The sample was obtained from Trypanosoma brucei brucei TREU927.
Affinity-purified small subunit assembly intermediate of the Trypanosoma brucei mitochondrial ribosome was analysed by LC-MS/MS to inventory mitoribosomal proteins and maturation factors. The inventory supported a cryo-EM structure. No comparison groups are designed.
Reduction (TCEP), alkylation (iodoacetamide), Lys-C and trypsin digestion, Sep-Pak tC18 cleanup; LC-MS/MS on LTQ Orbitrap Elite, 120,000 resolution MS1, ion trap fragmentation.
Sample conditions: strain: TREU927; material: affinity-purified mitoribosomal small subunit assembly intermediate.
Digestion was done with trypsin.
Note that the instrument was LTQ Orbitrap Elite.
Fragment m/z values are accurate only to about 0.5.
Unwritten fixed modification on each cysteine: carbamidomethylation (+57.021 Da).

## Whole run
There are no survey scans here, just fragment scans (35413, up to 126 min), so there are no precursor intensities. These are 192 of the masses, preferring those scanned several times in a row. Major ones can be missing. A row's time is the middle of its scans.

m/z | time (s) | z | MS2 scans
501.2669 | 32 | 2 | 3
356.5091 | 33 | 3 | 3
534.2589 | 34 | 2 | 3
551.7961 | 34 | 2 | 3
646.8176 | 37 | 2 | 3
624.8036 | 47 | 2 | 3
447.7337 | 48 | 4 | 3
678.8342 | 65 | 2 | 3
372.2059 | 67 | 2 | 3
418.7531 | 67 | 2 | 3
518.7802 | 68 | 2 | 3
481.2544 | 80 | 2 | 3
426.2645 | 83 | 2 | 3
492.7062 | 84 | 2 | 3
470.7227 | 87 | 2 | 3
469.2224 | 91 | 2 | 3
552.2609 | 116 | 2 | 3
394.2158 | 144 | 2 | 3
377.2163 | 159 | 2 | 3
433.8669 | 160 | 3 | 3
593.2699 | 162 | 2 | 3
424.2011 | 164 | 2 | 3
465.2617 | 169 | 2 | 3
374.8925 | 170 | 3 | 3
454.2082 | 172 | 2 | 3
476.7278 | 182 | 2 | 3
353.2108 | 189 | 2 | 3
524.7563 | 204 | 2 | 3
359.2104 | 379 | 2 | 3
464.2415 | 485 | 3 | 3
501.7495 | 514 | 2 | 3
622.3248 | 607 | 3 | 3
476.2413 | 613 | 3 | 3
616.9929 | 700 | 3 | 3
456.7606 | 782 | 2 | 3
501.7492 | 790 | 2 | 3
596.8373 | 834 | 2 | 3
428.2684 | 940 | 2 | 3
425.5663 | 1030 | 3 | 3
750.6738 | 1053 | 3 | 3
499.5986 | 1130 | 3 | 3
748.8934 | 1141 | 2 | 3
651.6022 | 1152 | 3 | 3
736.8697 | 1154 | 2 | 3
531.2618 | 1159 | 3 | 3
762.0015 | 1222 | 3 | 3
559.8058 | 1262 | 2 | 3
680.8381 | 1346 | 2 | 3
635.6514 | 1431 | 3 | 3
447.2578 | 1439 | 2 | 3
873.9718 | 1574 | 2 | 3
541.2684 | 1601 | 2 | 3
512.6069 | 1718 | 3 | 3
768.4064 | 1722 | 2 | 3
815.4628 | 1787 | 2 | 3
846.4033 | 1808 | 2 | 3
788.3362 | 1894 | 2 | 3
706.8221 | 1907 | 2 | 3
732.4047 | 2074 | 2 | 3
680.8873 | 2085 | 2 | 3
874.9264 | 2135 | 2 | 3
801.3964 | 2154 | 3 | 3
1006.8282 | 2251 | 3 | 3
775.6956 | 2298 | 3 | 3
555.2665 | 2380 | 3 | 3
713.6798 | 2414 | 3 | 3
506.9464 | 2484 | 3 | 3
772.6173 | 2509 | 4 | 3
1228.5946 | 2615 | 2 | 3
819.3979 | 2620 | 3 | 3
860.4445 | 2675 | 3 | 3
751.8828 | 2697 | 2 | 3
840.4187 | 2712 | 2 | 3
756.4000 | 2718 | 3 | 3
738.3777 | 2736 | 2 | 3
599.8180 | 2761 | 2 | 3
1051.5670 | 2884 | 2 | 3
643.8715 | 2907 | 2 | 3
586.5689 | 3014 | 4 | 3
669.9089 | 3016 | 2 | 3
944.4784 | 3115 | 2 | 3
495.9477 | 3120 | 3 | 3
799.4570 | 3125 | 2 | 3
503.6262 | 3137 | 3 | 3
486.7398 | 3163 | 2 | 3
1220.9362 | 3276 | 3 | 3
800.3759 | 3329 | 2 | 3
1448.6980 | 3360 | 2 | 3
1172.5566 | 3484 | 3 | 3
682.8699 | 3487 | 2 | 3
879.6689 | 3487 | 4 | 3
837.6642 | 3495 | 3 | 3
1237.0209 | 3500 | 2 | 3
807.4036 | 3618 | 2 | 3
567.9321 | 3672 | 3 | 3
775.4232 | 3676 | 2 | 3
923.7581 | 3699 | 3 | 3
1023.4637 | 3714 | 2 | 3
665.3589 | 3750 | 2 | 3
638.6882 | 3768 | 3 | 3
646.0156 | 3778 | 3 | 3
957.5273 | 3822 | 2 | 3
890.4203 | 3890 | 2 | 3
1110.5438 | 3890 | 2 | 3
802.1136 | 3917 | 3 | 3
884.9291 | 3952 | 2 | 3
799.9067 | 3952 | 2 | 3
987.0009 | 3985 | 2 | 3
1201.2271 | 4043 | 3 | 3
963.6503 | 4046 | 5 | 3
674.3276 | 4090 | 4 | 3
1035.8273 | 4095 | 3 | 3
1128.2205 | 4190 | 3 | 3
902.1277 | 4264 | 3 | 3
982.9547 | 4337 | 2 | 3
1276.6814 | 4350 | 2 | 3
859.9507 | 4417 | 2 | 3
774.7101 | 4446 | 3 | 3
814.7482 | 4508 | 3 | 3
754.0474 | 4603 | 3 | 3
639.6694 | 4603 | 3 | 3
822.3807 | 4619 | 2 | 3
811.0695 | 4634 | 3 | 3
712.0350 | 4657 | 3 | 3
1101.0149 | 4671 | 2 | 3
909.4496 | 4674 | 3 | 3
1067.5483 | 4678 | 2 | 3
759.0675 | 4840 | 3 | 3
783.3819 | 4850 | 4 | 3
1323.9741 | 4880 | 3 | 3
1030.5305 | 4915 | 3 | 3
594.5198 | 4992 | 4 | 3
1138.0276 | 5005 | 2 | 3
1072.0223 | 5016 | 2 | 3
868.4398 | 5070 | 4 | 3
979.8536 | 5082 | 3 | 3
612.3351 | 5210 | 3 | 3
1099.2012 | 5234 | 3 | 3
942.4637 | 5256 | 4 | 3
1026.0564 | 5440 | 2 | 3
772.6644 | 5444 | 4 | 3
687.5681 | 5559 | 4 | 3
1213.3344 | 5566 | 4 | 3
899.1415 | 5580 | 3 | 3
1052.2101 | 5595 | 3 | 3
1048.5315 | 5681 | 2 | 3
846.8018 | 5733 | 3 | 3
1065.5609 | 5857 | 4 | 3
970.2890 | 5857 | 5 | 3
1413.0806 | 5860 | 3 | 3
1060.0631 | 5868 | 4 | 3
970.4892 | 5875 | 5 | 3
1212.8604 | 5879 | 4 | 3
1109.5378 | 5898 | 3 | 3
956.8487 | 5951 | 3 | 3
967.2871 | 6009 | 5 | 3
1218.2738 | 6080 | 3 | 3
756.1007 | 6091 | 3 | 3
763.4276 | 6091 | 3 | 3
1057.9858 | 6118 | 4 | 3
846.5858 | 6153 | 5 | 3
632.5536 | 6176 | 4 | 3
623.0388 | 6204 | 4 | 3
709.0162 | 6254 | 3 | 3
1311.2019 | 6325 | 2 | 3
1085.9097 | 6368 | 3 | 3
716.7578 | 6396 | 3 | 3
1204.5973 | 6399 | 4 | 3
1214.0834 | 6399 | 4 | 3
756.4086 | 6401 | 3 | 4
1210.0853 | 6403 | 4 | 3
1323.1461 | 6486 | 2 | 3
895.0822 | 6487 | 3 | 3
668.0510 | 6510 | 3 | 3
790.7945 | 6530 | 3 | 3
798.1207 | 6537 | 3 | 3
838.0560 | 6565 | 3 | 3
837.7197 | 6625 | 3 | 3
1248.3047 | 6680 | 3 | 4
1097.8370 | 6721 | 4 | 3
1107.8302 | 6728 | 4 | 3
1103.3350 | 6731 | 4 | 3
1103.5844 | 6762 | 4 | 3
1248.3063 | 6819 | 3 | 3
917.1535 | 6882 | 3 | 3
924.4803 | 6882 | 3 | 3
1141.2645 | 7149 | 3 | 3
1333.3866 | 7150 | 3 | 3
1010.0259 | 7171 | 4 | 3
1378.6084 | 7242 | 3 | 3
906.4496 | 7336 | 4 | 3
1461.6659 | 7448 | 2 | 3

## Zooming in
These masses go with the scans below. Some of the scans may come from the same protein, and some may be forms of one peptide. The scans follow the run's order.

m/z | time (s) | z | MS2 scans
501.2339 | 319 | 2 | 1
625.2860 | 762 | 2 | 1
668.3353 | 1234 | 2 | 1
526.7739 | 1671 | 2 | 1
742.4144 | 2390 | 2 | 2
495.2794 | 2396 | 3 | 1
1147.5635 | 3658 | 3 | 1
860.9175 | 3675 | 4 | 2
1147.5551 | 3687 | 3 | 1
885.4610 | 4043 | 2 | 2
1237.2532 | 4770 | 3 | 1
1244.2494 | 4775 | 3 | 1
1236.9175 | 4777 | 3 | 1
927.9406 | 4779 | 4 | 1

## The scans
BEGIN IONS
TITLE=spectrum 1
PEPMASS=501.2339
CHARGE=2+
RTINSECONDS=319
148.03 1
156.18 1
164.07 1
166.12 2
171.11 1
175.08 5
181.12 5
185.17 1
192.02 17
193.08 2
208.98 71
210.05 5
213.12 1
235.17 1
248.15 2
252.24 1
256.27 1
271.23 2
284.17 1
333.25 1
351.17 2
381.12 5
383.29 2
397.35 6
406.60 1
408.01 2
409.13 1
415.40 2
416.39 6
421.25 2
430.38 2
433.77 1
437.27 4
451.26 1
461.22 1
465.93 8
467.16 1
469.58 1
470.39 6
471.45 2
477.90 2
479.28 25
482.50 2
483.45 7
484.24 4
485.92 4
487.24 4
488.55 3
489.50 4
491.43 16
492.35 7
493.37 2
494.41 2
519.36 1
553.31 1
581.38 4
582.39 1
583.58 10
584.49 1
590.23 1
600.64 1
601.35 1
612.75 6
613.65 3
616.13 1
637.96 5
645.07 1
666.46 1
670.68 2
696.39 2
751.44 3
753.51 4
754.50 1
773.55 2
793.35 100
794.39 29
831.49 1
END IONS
Shortlist: {"AHPDCFVR": "85%"}
Assignments: 793.35 is y6+, 208.98 is b2+, 794.39 is y6+ isotope, 192.02 is b2-NH3+, 465.93 is y7++, 397.35 is y6++, 175.08 is y1+, 181.12 is a2+

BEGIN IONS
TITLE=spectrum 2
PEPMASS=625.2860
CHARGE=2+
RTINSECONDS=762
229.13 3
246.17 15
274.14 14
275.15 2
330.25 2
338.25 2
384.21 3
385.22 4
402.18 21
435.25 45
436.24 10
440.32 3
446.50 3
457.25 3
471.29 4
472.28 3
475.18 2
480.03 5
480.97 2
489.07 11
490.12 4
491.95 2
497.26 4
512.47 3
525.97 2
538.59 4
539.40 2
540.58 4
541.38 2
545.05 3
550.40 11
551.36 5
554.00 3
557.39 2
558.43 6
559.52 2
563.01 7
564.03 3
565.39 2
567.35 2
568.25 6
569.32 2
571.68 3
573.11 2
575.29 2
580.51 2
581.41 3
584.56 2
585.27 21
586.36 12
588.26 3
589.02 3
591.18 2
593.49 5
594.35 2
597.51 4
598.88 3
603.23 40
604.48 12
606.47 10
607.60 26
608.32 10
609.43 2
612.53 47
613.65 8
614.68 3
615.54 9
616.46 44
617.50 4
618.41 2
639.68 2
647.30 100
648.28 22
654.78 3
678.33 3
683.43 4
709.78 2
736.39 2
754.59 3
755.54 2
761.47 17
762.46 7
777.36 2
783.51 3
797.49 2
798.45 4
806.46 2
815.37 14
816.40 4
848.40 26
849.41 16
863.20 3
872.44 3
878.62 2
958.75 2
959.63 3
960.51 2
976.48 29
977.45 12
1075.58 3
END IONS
Shortlist: {"CLQSNPDPYR": "99%"}
Assignments: 647.30 is y5+, 435.25 is y3+, 616.46 is precursor-H2O++, 603.23 is b5+, 976.48 is y8+, 848.40 is y7+, 648.28 is y5+ isotope, 402.18 is b3+, 585.27 is b5-H2O+, 761.47 is y6+, 849.41 is y7+ isotope, 246.17 is a2+, 815.37 is b7+, 274.14 is b2+, 977.45 is y8+ isotope, 550.40 is y4+, 489.07 is y8++ or b4+, 436.24 is y3+ isotope, 762.46 is y6+ isotope, 551.36 is y4+ isotope, 816.40 is b7+ isotope, 471.29 is b4-H2O+, 385.22 is b3-NH3+, 1075.58 is b9+, 384.21 is b3-H2O+, 575.29 is a5+

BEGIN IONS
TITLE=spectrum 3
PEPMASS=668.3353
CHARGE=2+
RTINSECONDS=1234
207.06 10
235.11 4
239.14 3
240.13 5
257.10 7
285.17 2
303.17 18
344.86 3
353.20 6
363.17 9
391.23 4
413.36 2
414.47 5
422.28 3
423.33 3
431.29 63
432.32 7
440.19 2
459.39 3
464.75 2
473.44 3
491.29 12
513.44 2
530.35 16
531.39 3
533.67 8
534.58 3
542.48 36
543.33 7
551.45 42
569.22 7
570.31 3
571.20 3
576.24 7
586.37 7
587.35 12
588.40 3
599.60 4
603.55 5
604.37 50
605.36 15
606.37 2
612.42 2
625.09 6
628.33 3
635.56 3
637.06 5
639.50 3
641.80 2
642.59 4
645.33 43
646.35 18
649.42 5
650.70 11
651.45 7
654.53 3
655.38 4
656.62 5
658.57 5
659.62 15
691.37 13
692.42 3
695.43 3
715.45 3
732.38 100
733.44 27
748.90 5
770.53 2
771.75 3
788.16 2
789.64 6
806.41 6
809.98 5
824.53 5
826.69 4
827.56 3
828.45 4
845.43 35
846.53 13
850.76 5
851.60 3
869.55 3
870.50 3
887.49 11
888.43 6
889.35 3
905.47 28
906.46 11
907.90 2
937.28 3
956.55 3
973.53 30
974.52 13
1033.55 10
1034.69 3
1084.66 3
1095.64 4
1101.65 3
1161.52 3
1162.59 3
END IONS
Shortlist: {"SFQQLSDVQQR": "99%"}
Assignments: 732.38 is y6+, 431.29 is y3+, 604.37 is b5+, 645.33 is y5+, 551.45 is y9++, 542.48 is y9-H2O++, 845.43 is y7+, 973.53 is y8+, 905.47 is b8+, 733.44 is y6+ isotope, 303.17 is y2+, 646.35 is y5+ isotope, 530.35 is y4+, 605.36 is b5+ isotope, 659.62 is precursor-H2O++, 974.52 is y8+ isotope, 846.53 is y7+ isotope, 691.37 is b6+, 491.29 is b4+, 587.35 is b5-NH3+, 887.49 is b8-H2O+, 906.46 is b8+ isotope, 1033.55 is b9+, 207.06 is a2+, 363.17 is b3+, 432.32 is y3+ isotope, 586.37 is b5-H2O+, 806.41 is b7+, 828.45 is y7-NH3+, 235.11 is b2+, 956.55 is y8-NH3+, 1101.65 is y9+, 1034.69 is b9+ isotope, 588.40 is b5-NH3+ isotope, 1161.52 is b10+, 628.33 is y5-NH3+, 692.42 is b6+ isotope, 531.39 is y4+ isotope, 285.17 is y2-H2O+

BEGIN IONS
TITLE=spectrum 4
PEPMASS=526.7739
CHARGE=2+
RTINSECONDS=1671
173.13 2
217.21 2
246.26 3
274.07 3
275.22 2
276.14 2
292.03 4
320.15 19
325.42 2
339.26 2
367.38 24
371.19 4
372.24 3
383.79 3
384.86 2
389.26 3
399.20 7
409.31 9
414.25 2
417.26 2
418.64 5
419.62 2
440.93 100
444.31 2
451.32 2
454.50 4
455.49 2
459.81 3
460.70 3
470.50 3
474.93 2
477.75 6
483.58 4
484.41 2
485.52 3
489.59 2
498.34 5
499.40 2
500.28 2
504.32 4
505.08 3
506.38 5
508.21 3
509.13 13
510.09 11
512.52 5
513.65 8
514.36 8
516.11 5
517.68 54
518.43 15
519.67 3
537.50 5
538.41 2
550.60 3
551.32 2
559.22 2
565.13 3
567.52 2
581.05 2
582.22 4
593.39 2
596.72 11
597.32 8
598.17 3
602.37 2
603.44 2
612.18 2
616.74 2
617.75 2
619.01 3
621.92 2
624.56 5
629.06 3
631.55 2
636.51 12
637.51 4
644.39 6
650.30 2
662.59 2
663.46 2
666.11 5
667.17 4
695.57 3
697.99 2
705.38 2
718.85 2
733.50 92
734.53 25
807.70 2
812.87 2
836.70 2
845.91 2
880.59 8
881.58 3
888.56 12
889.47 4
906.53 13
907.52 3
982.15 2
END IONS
Shortlist: {"GDFPVQYVK": "99%"}
Assignments: 440.93 is y7++, 733.50 is y6+, 517.68 is precursor-H2O++, 734.53 is y6+ isotope, 367.38 is y6++, 320.15 is b3+, 906.53 is b8+, 636.51 is y5+, 888.56 is b8-H2O+, 409.31 is y3+, 880.59 is y7+, 399.20 is b4-H2O+, 644.39 is b6+, 637.51 is y5+ isotope, 246.26 is y2+, 907.52 is b8+ isotope, 389.26 is a4+, 881.58 is y7+ isotope, 417.26 is b4+

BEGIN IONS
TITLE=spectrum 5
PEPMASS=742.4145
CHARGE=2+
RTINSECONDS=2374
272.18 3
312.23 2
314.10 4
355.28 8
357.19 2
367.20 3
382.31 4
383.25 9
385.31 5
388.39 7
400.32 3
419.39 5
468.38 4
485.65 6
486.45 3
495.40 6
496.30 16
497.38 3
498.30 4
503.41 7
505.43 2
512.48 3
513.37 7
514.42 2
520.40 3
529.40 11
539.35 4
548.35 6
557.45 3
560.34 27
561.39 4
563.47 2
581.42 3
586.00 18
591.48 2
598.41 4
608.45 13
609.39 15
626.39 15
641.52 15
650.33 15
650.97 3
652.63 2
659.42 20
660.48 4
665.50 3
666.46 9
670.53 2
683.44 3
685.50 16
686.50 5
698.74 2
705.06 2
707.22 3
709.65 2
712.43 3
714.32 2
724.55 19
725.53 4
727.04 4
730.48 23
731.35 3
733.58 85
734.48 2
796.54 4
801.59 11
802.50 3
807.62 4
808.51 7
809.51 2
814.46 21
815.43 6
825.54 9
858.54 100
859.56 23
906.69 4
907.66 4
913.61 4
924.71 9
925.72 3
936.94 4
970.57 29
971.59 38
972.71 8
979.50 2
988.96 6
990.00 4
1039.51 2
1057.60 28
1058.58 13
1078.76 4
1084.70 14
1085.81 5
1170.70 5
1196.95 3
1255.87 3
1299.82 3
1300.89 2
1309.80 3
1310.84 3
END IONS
Shortlist: {"QTGLLIGAAVGDAAAR": "99%"}
Assignments: 858.54 is y10+, 733.58 is precursor-H2O++, 971.59 is y11+, 560.34 is y6+, 859.56 is y10+ isotope, 730.48 is y8+, 659.42 is y7+, 496.30 is b5-NH3+, 609.39 is b6-NH3+, 626.39 is b6+, 1084.70 is y12+, 608.45 is b6-H2O+, 801.59 is y9+, 666.46 is b7-NH3+, 924.71 is b10+, 825.54 is b9+, 383.25 is b4-NH3+, 972.71 is y11+ isotope, 513.37 is b5+, 388.39 is y4+, 808.51 is b9-NH3+, 503.41 is y5+, 495.40 is b5-H2O+, 1085.81 is y12+ isotope, 660.48 is y7+ isotope, 906.69 is b10-H2O+, 807.62 is b9-H2O+, 1078.76 is b12-H2O+, 382.31 is b4-H2O+, 598.41 is a6+, 561.39 is y6+ isotope, 497.38 is b5-NH3+ isotope, 1309.80 is b15+, 683.44 is b7+, 731.35 is y8+ isotope, 400.32 is b4+, 802.50 is y9+ isotope, 925.72 is b10+ isotope, 712.43 is y8-H2O+, 665.50 is b7-H2O+, 809.51 is b9-NH3+ isotope, 514.42 is b5+ isotope

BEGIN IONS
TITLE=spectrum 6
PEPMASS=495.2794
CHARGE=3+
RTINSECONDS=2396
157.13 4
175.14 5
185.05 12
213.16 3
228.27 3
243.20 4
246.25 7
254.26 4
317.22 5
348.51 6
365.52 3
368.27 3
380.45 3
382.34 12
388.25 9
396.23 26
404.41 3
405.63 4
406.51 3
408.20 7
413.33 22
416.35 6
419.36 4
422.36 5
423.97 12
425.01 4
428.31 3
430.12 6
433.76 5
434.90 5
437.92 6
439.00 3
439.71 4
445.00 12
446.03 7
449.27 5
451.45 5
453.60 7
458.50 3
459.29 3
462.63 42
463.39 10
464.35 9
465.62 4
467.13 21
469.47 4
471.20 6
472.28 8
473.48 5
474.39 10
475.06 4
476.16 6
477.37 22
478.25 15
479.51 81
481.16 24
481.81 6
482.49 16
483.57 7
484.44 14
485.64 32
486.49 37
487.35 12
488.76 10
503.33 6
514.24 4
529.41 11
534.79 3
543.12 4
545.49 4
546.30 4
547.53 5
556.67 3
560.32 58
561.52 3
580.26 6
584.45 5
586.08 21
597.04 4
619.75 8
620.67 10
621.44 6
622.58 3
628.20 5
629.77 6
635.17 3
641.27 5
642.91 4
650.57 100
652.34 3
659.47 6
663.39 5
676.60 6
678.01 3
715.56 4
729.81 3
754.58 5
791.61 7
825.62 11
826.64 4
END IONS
The same neutral mass as scan 5, at another charge and at about the same time. Shared peaks include that scan's b9+, y4+, y5+ and y6+.
Shortlist: {"QTGLLIGAAVGDAAAR": "99%"}
Assignments: 560.32 is y6+, 462.63 is b10++, 486.49 is y11++, 413.33 is b9++, 477.37 is y11-H2O++, 482.49 is b11-H2O++, 382.34 is b4-H2O+, 825.62 is b9+, 388.25 is y4+, 619.75 is b14++, 246.25 is y2+, 503.33 is y5+, 317.22 is y3+, 175.14 is y1+, 754.58 is b8+, 826.64 is b9+ isotope

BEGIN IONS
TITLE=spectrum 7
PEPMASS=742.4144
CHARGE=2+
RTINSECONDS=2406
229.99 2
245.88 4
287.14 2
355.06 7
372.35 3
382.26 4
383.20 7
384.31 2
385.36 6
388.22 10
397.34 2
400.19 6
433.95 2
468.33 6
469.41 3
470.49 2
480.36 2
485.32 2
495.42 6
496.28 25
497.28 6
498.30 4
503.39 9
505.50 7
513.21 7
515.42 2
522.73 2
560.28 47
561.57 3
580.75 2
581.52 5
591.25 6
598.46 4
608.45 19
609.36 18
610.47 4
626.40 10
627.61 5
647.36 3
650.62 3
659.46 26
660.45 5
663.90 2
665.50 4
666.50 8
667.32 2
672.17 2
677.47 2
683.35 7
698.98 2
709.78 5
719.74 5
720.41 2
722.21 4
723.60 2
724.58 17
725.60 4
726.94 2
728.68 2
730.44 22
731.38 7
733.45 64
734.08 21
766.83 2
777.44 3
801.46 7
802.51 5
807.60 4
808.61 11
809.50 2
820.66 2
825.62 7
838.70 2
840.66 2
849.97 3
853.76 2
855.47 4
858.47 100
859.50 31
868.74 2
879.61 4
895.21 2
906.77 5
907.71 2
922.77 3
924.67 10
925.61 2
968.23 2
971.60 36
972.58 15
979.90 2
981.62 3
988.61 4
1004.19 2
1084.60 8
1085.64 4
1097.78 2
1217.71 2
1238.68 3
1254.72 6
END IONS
The same precursor as scan 5. The peaks in common include scan 5's y5+, y6+, y7+, y8+, y9+, y10+, y11+ and y12+.
Shortlist: {"QTGLLIGAAVGDAAAR": "99%"}
Assignments: 858.47 is y10+, 733.45 is precursor-H2O++, 560.28 is y6+, 971.60 is y11+, 859.50 is y10+ isotope, 659.46 is y7+, 496.28 is b5-NH3+, 730.44 is y8+, 608.45 is b6-H2O+, 972.58 is y11+ isotope, 808.61 is b9-NH3+, 924.67 is b10+, 626.40 is b6+, 388.22 is y4+, 503.39 is y5+, 666.50 is b7-NH3+, 1084.60 is y12+, 825.62 is b9+, 383.20 is b4-NH3+, 731.38 is y8+ isotope, 801.46 is y9+, 683.35 is b7+, 1254.72 is y14+, 497.28 is b5-NH3+ isotope, 400.19 is b4+, 495.42 is b5-H2O+, 660.45 is y7+ isotope, 665.50 is b7-H2O+, 1085.64 is y12+ isotope, 807.60 is b9-H2O+, 382.26 is b4-H2O+, 598.46 is a6+, 1238.68 is b14+, 981.62 is b11+, 372.35 is a4+, 287.14 is b3+, 384.31 is b4-NH3+ isotope, 925.61 is b10+ isotope, 809.50 is b9-NH3+ isotope, 667.32 is b7-NH3+ isotope

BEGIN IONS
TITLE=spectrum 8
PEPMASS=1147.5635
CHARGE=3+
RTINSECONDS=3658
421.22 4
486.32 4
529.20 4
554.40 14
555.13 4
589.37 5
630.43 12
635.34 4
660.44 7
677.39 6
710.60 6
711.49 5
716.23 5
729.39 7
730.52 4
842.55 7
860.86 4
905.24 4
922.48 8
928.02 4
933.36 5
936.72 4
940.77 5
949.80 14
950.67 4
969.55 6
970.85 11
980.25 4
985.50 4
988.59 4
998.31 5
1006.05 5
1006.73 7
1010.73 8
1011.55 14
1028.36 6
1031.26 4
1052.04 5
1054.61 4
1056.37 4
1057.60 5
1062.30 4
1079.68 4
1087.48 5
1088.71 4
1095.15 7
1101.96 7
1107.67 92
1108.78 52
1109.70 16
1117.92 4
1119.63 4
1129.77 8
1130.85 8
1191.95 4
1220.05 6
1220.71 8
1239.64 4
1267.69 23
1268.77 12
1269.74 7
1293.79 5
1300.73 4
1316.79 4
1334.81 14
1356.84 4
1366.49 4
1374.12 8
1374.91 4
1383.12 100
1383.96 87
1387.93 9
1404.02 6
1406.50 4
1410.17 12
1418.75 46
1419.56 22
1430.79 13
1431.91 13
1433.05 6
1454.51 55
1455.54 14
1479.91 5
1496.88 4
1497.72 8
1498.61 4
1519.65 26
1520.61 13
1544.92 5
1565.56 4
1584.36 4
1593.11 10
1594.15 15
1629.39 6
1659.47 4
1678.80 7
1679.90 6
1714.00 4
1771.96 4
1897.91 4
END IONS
Shortlist: {"NAAFMAAPGTAHVFPDDLALYCPPALVGSSHSR": "90%"}
Assignments: 1383.12 is y26++, 1107.67 is y11+, 1108.78 is y11+ isotope, 1519.65 is y29++, 1267.69 is y12+, 554.40 is y11++, 949.80 is b19++, 1431.91 is y13+ isotope, 1430.79 is y13+, 630.43 is y6+, 1268.77 is y12+ isotope, 970.85 is y18-H2O++ or y18-NH3++, 1593.11 is y30++, 1374.12 is y26-H2O++ or y26-NH3++, 1010.73 is y10+, 729.39 is y7+, 842.55 is y8+, 660.44 is b7-NH3+, 1028.36 is y19++, 677.39 is b7+, 1006.05 is b20++, 589.37 is b6-NH3+, 1406.50 is b27++, 1714.00 is b17+, 486.32 is y4+, 1239.64 is b13+, 730.52 is y7+ isotope, 1897.91 is b19+, 985.50 is b11-H2O+, 1356.84 is b26++

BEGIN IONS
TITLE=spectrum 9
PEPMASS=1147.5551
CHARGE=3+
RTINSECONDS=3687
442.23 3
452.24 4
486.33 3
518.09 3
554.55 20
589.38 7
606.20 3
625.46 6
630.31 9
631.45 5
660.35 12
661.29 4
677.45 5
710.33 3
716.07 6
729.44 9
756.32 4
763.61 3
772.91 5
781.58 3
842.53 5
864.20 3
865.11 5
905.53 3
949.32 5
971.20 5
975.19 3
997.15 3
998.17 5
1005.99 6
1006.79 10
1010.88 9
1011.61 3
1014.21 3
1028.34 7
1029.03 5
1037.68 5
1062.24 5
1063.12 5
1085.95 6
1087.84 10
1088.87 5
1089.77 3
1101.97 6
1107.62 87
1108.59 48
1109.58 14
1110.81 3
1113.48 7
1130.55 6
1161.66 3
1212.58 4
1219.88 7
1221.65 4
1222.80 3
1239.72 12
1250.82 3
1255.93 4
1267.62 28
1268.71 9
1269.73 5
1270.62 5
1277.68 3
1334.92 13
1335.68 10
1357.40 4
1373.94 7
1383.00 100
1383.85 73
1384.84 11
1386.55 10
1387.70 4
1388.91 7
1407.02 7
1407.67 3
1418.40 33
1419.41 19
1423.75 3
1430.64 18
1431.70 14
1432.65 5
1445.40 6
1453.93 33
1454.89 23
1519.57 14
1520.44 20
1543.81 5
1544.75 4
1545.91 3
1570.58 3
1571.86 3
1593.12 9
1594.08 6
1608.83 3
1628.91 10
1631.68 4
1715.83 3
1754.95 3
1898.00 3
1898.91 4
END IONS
Same precursor as scan 8 and at about the same time. The peaks in common include scan 8's y8+, y11+, y11++, y12+, y13+, y26++, y29++ and y30++.
Shortlist: {"NAAFMAAPGTAHVFPDDLALYCPPALVGSSHSR": "99%"}
Assignments: 1383.00 is y26++, 1107.62 is y11+, 1108.59 is y11+ isotope, 1453.93 is y28++, 1418.40 is y27++, 1267.62 is y12+, 554.55 is y11++, 1430.64 is y13+, 1431.70 is y13+ isotope, 1519.57 is y29++, 660.35 is b7-NH3+, 1239.72 is b13+, 1087.84 is b21++, 1386.55 is b14+, 1268.71 is y12+ isotope, 630.31 is y6+, 729.44 is y7+, 1593.12 is y30++, 1005.99 is b20++, 677.45 is b7+, 1543.81 is y14+, 842.53 is y8+, 631.45 is y6+ isotope, 1387.70 is b14+ isotope, 1221.65 is b13-H2O+, 1544.75 is y14+ isotope, 756.32 is b8-H2O+, 1898.91 is b19+ isotope, 661.29 is b7-NH3+ isotope, 486.33 is y4+, 1898.00 is b19+, 1222.80 is b13-H2O+ isotope, 606.20 is b6+

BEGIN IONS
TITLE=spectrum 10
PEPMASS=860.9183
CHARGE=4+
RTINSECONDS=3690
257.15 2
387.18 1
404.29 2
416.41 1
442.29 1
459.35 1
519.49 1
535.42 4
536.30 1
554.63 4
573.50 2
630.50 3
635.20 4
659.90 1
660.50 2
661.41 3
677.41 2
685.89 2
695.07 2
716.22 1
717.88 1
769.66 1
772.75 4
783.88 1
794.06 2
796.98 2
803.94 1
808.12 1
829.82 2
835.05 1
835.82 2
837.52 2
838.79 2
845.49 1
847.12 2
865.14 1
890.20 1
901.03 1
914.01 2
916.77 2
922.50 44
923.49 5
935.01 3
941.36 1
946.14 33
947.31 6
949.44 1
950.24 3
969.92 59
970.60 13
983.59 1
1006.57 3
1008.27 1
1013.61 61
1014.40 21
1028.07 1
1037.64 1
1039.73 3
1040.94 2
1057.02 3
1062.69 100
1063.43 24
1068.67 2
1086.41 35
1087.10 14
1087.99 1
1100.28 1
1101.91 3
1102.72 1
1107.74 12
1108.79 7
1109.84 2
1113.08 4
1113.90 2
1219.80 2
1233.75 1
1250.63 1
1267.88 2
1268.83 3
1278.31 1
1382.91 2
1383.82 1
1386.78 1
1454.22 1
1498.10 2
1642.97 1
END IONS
The same neutral mass as scan 9, at another charge and at about the same time. Recurring here: that scan's b7+, y6+, y11+ and y11++.
Shortlist: {"NAAFMAAPGTAHVFPDDLALYCPPALVGSSHSR": "98%"}
Assignments: 1013.61 is y29+++, 969.92 is y28+++, 946.14 is y27+++, 1087.10 is b21++, 970.60 is y18-H2O++, 1107.74 is y11+, 1108.79 is y11+ isotope, 554.63 is y11++, 535.42 is b5+, 630.50 is y6+, 1101.91 is y20++, 404.29 is b4+, 677.41 is b7+, 536.30 is b5+ isotope

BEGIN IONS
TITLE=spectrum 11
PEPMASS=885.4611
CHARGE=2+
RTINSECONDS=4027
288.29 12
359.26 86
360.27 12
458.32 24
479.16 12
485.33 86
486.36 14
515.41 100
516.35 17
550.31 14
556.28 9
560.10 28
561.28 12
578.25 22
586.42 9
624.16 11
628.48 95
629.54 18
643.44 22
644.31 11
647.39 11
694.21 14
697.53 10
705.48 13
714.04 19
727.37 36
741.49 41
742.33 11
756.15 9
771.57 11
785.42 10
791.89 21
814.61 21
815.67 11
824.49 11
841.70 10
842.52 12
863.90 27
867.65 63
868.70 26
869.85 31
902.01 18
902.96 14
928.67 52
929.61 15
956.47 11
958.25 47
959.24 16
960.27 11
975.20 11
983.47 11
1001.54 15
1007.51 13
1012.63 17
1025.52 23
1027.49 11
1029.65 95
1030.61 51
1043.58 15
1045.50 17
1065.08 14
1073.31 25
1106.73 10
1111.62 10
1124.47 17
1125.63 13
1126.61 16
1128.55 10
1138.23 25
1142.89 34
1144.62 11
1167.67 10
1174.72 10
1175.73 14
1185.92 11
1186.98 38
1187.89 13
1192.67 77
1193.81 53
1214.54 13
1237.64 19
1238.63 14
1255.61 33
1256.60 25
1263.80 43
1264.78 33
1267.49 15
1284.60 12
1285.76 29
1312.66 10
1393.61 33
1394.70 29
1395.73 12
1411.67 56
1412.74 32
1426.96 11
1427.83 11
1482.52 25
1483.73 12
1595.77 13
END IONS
Shortlist: {"EDVYAYTNSVLGVALR": "90%"}
Assignments: 515.41 is y5+, 628.48 is y6+, 1029.65 is y10+, 359.26 is y3+, 1192.67 is y11+, 1411.67 is b13+, 1193.81 is y11+ isotope, 928.67 is y9+, 1030.61 is y10+ isotope, 1263.80 is y12+, 741.49 is b6+, 727.37 is y7+, 1255.61 is b11+, 1264.78 is y12+ isotope, 1412.74 is b13+ isotope, 1256.60 is b11+ isotope, 458.32 is y4+, 1025.52 is b9-H2O+, 578.25 is b5+, 814.61 is y8+, 714.04 is y13++, 1237.64 is b11-H2O+, 629.54 is y6+ isotope, 1124.47 is b10-H2O+, 516.35 is y5+ isotope, 1012.63 is y10-NH3+, 1043.58 is b9+, 929.61 is y9+ isotope, 550.31 is a5+, 1175.73 is y11-NH3+, 1595.77 is b15+, 1125.63 is b10-H2O+ isotope, 842.52 is b7+, 288.29 is y2+, 360.27 is y3+ isotope, 1426.96 is y13+, 815.67 is y8+ isotope, 742.33 is b6+ isotope, 824.49 is b7-H2O+, 1427.83 is y13+ isotope, 956.47 is b8+, 1174.72 is y11-H2O+, 1312.66 is b12+

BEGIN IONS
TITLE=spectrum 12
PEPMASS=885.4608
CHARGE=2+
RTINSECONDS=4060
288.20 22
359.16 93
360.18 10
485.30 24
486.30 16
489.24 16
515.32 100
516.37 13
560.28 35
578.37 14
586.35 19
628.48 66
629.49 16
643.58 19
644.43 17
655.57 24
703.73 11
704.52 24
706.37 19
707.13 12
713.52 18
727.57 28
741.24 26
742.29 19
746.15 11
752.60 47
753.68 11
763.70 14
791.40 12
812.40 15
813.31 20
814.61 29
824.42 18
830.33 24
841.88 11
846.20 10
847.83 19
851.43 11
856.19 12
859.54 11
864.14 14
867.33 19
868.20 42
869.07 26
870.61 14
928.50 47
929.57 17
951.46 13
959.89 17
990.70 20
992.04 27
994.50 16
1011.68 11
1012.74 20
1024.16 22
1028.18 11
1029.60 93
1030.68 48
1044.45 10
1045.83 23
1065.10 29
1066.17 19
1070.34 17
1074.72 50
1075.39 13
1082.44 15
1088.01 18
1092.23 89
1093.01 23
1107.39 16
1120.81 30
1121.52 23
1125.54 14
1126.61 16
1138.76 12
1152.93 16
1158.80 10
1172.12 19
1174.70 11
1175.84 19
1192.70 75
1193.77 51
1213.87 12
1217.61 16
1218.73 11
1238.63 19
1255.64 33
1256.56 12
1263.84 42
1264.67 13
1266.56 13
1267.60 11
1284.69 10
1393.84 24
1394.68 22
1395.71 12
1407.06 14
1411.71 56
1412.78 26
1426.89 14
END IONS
The same precursor as scan 11. The peaks in common include that scan's y6+, y7+, y8+, y9+, y10+, y11+, y12+ and y13+.
Shortlist: {"EDVYAYTNSVLGVALR": "99%"}
Assignments: 515.32 is y5+, 359.16 is y3+, 1029.60 is y10+, 1192.70 is y11+, 628.48 is y6+, 1411.71 is b13+, 1193.77 is y11+ isotope, 1030.68 is y10+ isotope, 928.50 is y9+, 1263.84 is y12+, 560.28 is b5-H2O+, 1255.64 is b11+, 814.61 is y8+, 727.57 is y7+, 1412.78 is b13+ isotope, 741.24 is b6+, 288.20 is y2+, 1238.63 is b11-NH3+, 824.42 is b7-H2O+, 929.57 is y9+ isotope, 629.49 is y6+ isotope, 489.24 is b4-H2O+, 1125.54 is b10-NH3+, 578.37 is b5+, 1426.89 is y13+, 516.37 is y5+ isotope, 1264.67 is y12+ isotope, 1256.56 is b11+ isotope, 1174.70 is y11-H2O+, 360.18 is y3+ isotope

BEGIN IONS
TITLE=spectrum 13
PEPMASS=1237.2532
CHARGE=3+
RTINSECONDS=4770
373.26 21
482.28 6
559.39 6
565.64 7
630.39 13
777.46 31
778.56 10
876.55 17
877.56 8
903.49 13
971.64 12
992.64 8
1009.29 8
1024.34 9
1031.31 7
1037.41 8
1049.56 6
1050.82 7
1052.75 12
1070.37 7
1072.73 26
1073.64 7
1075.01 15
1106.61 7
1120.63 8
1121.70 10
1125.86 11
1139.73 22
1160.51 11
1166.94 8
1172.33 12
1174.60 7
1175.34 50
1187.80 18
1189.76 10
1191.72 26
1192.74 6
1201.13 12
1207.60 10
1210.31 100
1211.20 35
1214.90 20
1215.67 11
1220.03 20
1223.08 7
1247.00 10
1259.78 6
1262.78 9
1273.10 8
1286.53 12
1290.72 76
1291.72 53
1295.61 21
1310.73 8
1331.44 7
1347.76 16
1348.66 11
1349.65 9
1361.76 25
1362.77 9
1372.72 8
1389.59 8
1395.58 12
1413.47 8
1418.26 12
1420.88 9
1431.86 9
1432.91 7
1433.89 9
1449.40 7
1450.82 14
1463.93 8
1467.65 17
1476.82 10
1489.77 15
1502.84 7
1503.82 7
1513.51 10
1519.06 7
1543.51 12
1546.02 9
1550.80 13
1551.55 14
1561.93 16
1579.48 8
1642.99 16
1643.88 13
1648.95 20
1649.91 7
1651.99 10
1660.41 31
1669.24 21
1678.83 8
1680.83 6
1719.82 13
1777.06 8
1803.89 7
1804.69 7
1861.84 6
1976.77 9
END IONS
Shortlist: {"ALDGYTAEEVAAVAAESGSLQ(deam)DEDEDPVVFASVTPR": "75%", "ALDGYTAEEVAAVAAESGSLQDEDEDPVVFASVTPR as its M+1 isotope": "5%"}
Assignments, assuming the first: 1210.31 is y23++, 1290.72 is b13+, 1291.72 is b13+ isotope, 1175.34 is y22++, 777.46 is y7+, 1660.41 is b33-H2O++, 1191.72 is b12+, 1072.73 is y10+, 1361.76 is b14+, 1139.73 is y21++, 1295.61 is y25++, 373.26 is y3+, 1648.95 is b17+, 1187.80 is y11+, 876.55 is y8+, 1467.65 is b29++, 1561.93 is b16+, 1075.01 is y20++, 630.39 is y6+, 1719.82 is b34++, 778.56 is y7+ isotope, 1362.77 is b14+ isotope, 1431.86 is y13+, 1120.63 is b11+, 1310.73 is b26-H2O++, 877.56 is y8+ isotope, 1009.29 is b21-H2O++, 1073.64 is y10+ isotope, 1331.44 is y26++, 1649.91 is b17+ isotope, 559.39 is y5+, 1049.56 is b10+, 1192.74 is b12+ isotope

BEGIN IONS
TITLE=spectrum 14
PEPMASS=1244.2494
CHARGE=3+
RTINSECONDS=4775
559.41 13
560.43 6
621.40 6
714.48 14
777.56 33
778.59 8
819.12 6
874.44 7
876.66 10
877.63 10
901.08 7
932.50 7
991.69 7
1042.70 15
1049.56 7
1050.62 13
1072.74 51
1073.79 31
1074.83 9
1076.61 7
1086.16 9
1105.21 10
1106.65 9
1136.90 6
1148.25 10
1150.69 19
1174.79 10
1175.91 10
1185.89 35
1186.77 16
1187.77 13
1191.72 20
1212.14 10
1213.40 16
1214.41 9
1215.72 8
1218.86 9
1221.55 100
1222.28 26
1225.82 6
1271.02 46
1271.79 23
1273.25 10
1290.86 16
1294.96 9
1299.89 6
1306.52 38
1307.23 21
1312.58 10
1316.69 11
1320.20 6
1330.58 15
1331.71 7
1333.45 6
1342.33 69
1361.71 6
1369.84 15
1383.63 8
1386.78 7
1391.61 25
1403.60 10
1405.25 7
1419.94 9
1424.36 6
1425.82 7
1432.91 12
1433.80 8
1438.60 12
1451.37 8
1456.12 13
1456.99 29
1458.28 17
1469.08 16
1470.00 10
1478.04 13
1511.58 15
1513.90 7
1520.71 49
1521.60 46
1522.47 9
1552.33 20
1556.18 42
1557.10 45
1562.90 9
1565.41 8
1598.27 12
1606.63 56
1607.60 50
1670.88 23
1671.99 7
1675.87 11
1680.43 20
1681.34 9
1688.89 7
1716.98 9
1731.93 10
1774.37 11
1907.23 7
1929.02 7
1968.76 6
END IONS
Shortlist: {"ALDGYTAEEVAAVAAESGSLQDEDEDPVVFASVTPR, carrying a sodium ion in place of a proton (+21.982 Da) at an undetermined site": "90%"}
Assignments: 1221.55 is y23++, 1606.63 is y31++, 1072.74 is y10+, 1271.02 is y24++, 1556.18 is y30++, 1306.52 is y25++, 1185.89 is y22++, 777.56 is y7+, 1073.79 is y10+ isotope, 1391.61 is y27++, 1670.88 is b17+, 1191.72 is b12+, 1290.86 is b13+, 1369.84 is b27-H2O++, 559.41 is y5+, 1478.04 is b29++, 1456.12 is y28++, 1432.91 is b15+, 1316.69 is y12+, 1675.87 is y15+, 876.66 is y8+, 1086.16 is b22++, 1433.80 is b15+ isotope, 778.59 is y7+ isotope, 1049.56 is b10+, 1671.99 is b17+ isotope, 932.50 is b9-H2O+, 621.40 is b6+, 560.43 is y5+ isotope, 1299.89 is y12-NH3+, 1361.71 is b14+

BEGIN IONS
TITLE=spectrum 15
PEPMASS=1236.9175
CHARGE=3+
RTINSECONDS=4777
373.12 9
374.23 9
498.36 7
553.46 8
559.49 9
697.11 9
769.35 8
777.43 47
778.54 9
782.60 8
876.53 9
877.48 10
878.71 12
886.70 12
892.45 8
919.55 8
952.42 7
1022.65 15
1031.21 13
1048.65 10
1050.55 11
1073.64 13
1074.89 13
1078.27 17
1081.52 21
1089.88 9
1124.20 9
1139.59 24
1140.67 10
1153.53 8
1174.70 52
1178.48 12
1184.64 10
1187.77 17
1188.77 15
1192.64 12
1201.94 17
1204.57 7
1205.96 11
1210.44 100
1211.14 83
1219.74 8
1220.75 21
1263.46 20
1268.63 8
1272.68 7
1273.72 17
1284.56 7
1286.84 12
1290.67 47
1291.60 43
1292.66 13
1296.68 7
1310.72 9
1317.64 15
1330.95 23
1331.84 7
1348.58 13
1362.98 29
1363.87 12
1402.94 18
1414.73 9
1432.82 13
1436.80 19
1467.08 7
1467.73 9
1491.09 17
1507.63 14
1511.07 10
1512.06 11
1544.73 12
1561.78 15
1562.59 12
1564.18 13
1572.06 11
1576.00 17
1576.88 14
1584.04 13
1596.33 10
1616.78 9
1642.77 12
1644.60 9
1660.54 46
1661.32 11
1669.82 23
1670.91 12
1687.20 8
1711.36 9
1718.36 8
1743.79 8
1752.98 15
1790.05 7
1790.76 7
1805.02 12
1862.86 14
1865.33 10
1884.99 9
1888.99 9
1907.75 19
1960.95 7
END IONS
Compared with scan 14, this peptide measures about 22.00 Da lighter. Shared peaks include scan 14's b13+, b15+, y5+, y7+ and y8+. Shifted by that mass, divided by the ion's charge: that scan's b29++ to 1467.08, y22++ to 1174.70, y23++ to 1210.44, y30++ to 1544.73.
Shortlist: {"ALDGYTAEEVAAVAAESGSLQDEDEDPVVFASVTPR": "90%"}
Assignments: 1210.44 is y23++, 1174.70 is y22++, 1290.67 is b13+, 777.43 is y7+, 1291.60 is b13+ isotope, 1330.95 is y26++, 1187.77 is y11+, 1576.00 is b31++, 1561.78 is b16+, 1188.77 is y11+ isotope, 1031.21 is y19++, 1432.82 is b15+, 1544.73 is y30++, 1562.59 is b16+ isotope, 559.49 is y5+, 778.54 is y7+ isotope, 1414.73 is b15-H2O+ or y13-NH3+, 876.53 is y8+, 373.12 is y3+, 1467.08 is b29++, 1272.68 is b13-H2O+

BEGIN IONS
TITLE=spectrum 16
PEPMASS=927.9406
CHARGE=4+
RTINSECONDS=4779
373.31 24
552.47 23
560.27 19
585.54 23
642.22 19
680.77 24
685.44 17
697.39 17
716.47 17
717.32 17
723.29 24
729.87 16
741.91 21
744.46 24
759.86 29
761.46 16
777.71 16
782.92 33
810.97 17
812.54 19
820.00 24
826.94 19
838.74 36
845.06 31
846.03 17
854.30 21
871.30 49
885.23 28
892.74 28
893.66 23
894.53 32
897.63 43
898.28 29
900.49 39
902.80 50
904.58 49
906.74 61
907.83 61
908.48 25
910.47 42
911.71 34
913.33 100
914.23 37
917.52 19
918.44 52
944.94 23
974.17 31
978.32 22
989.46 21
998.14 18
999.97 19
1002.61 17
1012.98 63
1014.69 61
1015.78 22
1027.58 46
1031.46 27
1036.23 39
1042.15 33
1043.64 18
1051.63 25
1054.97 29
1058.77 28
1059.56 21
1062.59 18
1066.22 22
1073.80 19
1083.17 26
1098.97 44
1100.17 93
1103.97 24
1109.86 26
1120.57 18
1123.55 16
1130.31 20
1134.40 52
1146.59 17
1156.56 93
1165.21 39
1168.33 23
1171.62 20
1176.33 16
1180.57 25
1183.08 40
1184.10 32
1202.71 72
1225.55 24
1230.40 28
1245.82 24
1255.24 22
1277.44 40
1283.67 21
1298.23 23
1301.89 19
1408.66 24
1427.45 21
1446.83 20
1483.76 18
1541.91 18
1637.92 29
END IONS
Shortlist: {"ALDGYTAEEVAAVAAESGSLQDEDEDPVVFASVTPR": "60%"}
Assignments: 1031.46 is b10-H2O+ or y19++, 373.31 is y3+, 1120.57 is b11+, 1002.61 is y18++, 716.47 is y13++

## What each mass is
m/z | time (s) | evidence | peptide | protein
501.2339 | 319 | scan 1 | AHPDCFVR | ADP-ribosylglycohydrolase (Q382Z4)
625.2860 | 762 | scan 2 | CLQSNPDPYR | ADP-ribosylglycohydrolase (Q382Z4)
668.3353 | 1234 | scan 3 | SFQQLSDVQQR | ADP-ribosylglycohydrolase (Q382Z4)
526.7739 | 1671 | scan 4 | GDFPVQYVK | ADP-ribosylglycohydrolase (Q382Z4)
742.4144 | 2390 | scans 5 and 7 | QTGLLIGAAVGDAAAR | ADP-ribosylglycohydrolase (Q382Z4)
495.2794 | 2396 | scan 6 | QTGLLIGAAVGDAAAR | ADP-ribosylglycohydrolase (Q382Z4)
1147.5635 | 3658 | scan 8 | NAAFMAAPGTAHVFPDDLALYCPPALVGSSHSR | ADP-ribosylglycohydrolase (Q382Z4)
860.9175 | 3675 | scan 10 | NAAFMAAPGTAHVFPDDLALYCPPALVGSSHSR | ADP-ribosylglycohydrolase (Q382Z4)
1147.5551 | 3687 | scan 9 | NAAFMAAPGTAHVFPDDLALYCPPALVGSSHSR | ADP-ribosylglycohydrolase (Q382Z4)
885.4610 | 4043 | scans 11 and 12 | EDVYAYTNSVLGVALR | ADP-ribosylglycohydrolase (Q382Z4)
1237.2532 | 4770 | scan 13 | ALDGYTAEEVAAVAAESGSLQ(deam)DEDEDPVVFASVTPR (uncertain) | ADP-ribosylglycohydrolase (Q382Z4), if the peptide is right
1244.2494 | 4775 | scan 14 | ALDGYTAEEVAAVAAESGSLQDEDEDPVVFASVTPR, carrying a sodium ion in place of a proton (+21.982 Da) at an undetermined site | ADP-ribosylglycohydrolase (Q382Z4)
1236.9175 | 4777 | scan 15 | ALDGYTAEEVAAVAAESGSLQDEDEDPVVFASVTPR | ADP-ribosylglycohydrolase (Q382Z4)
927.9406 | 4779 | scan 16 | ALDGYTAEEVAAVAAESGSLQDEDEDPVVFASVTPR (uncertain) | ADP-ribosylglycohydrolase (Q382Z4), if the peptide is right

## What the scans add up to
- Scans 1, 2, 3, 4, 5, 6, 7, 8, 9, 10, 11, 12, 14 and 15: 8 peptides of ADP-ribosylglycohydrolase (Tb11.01.3710, Q382Z4). These scans cover residues 20-82, 111-119, 128-135 and 186-244 of its 349 residues. Scans 13 and 16 may belong here too.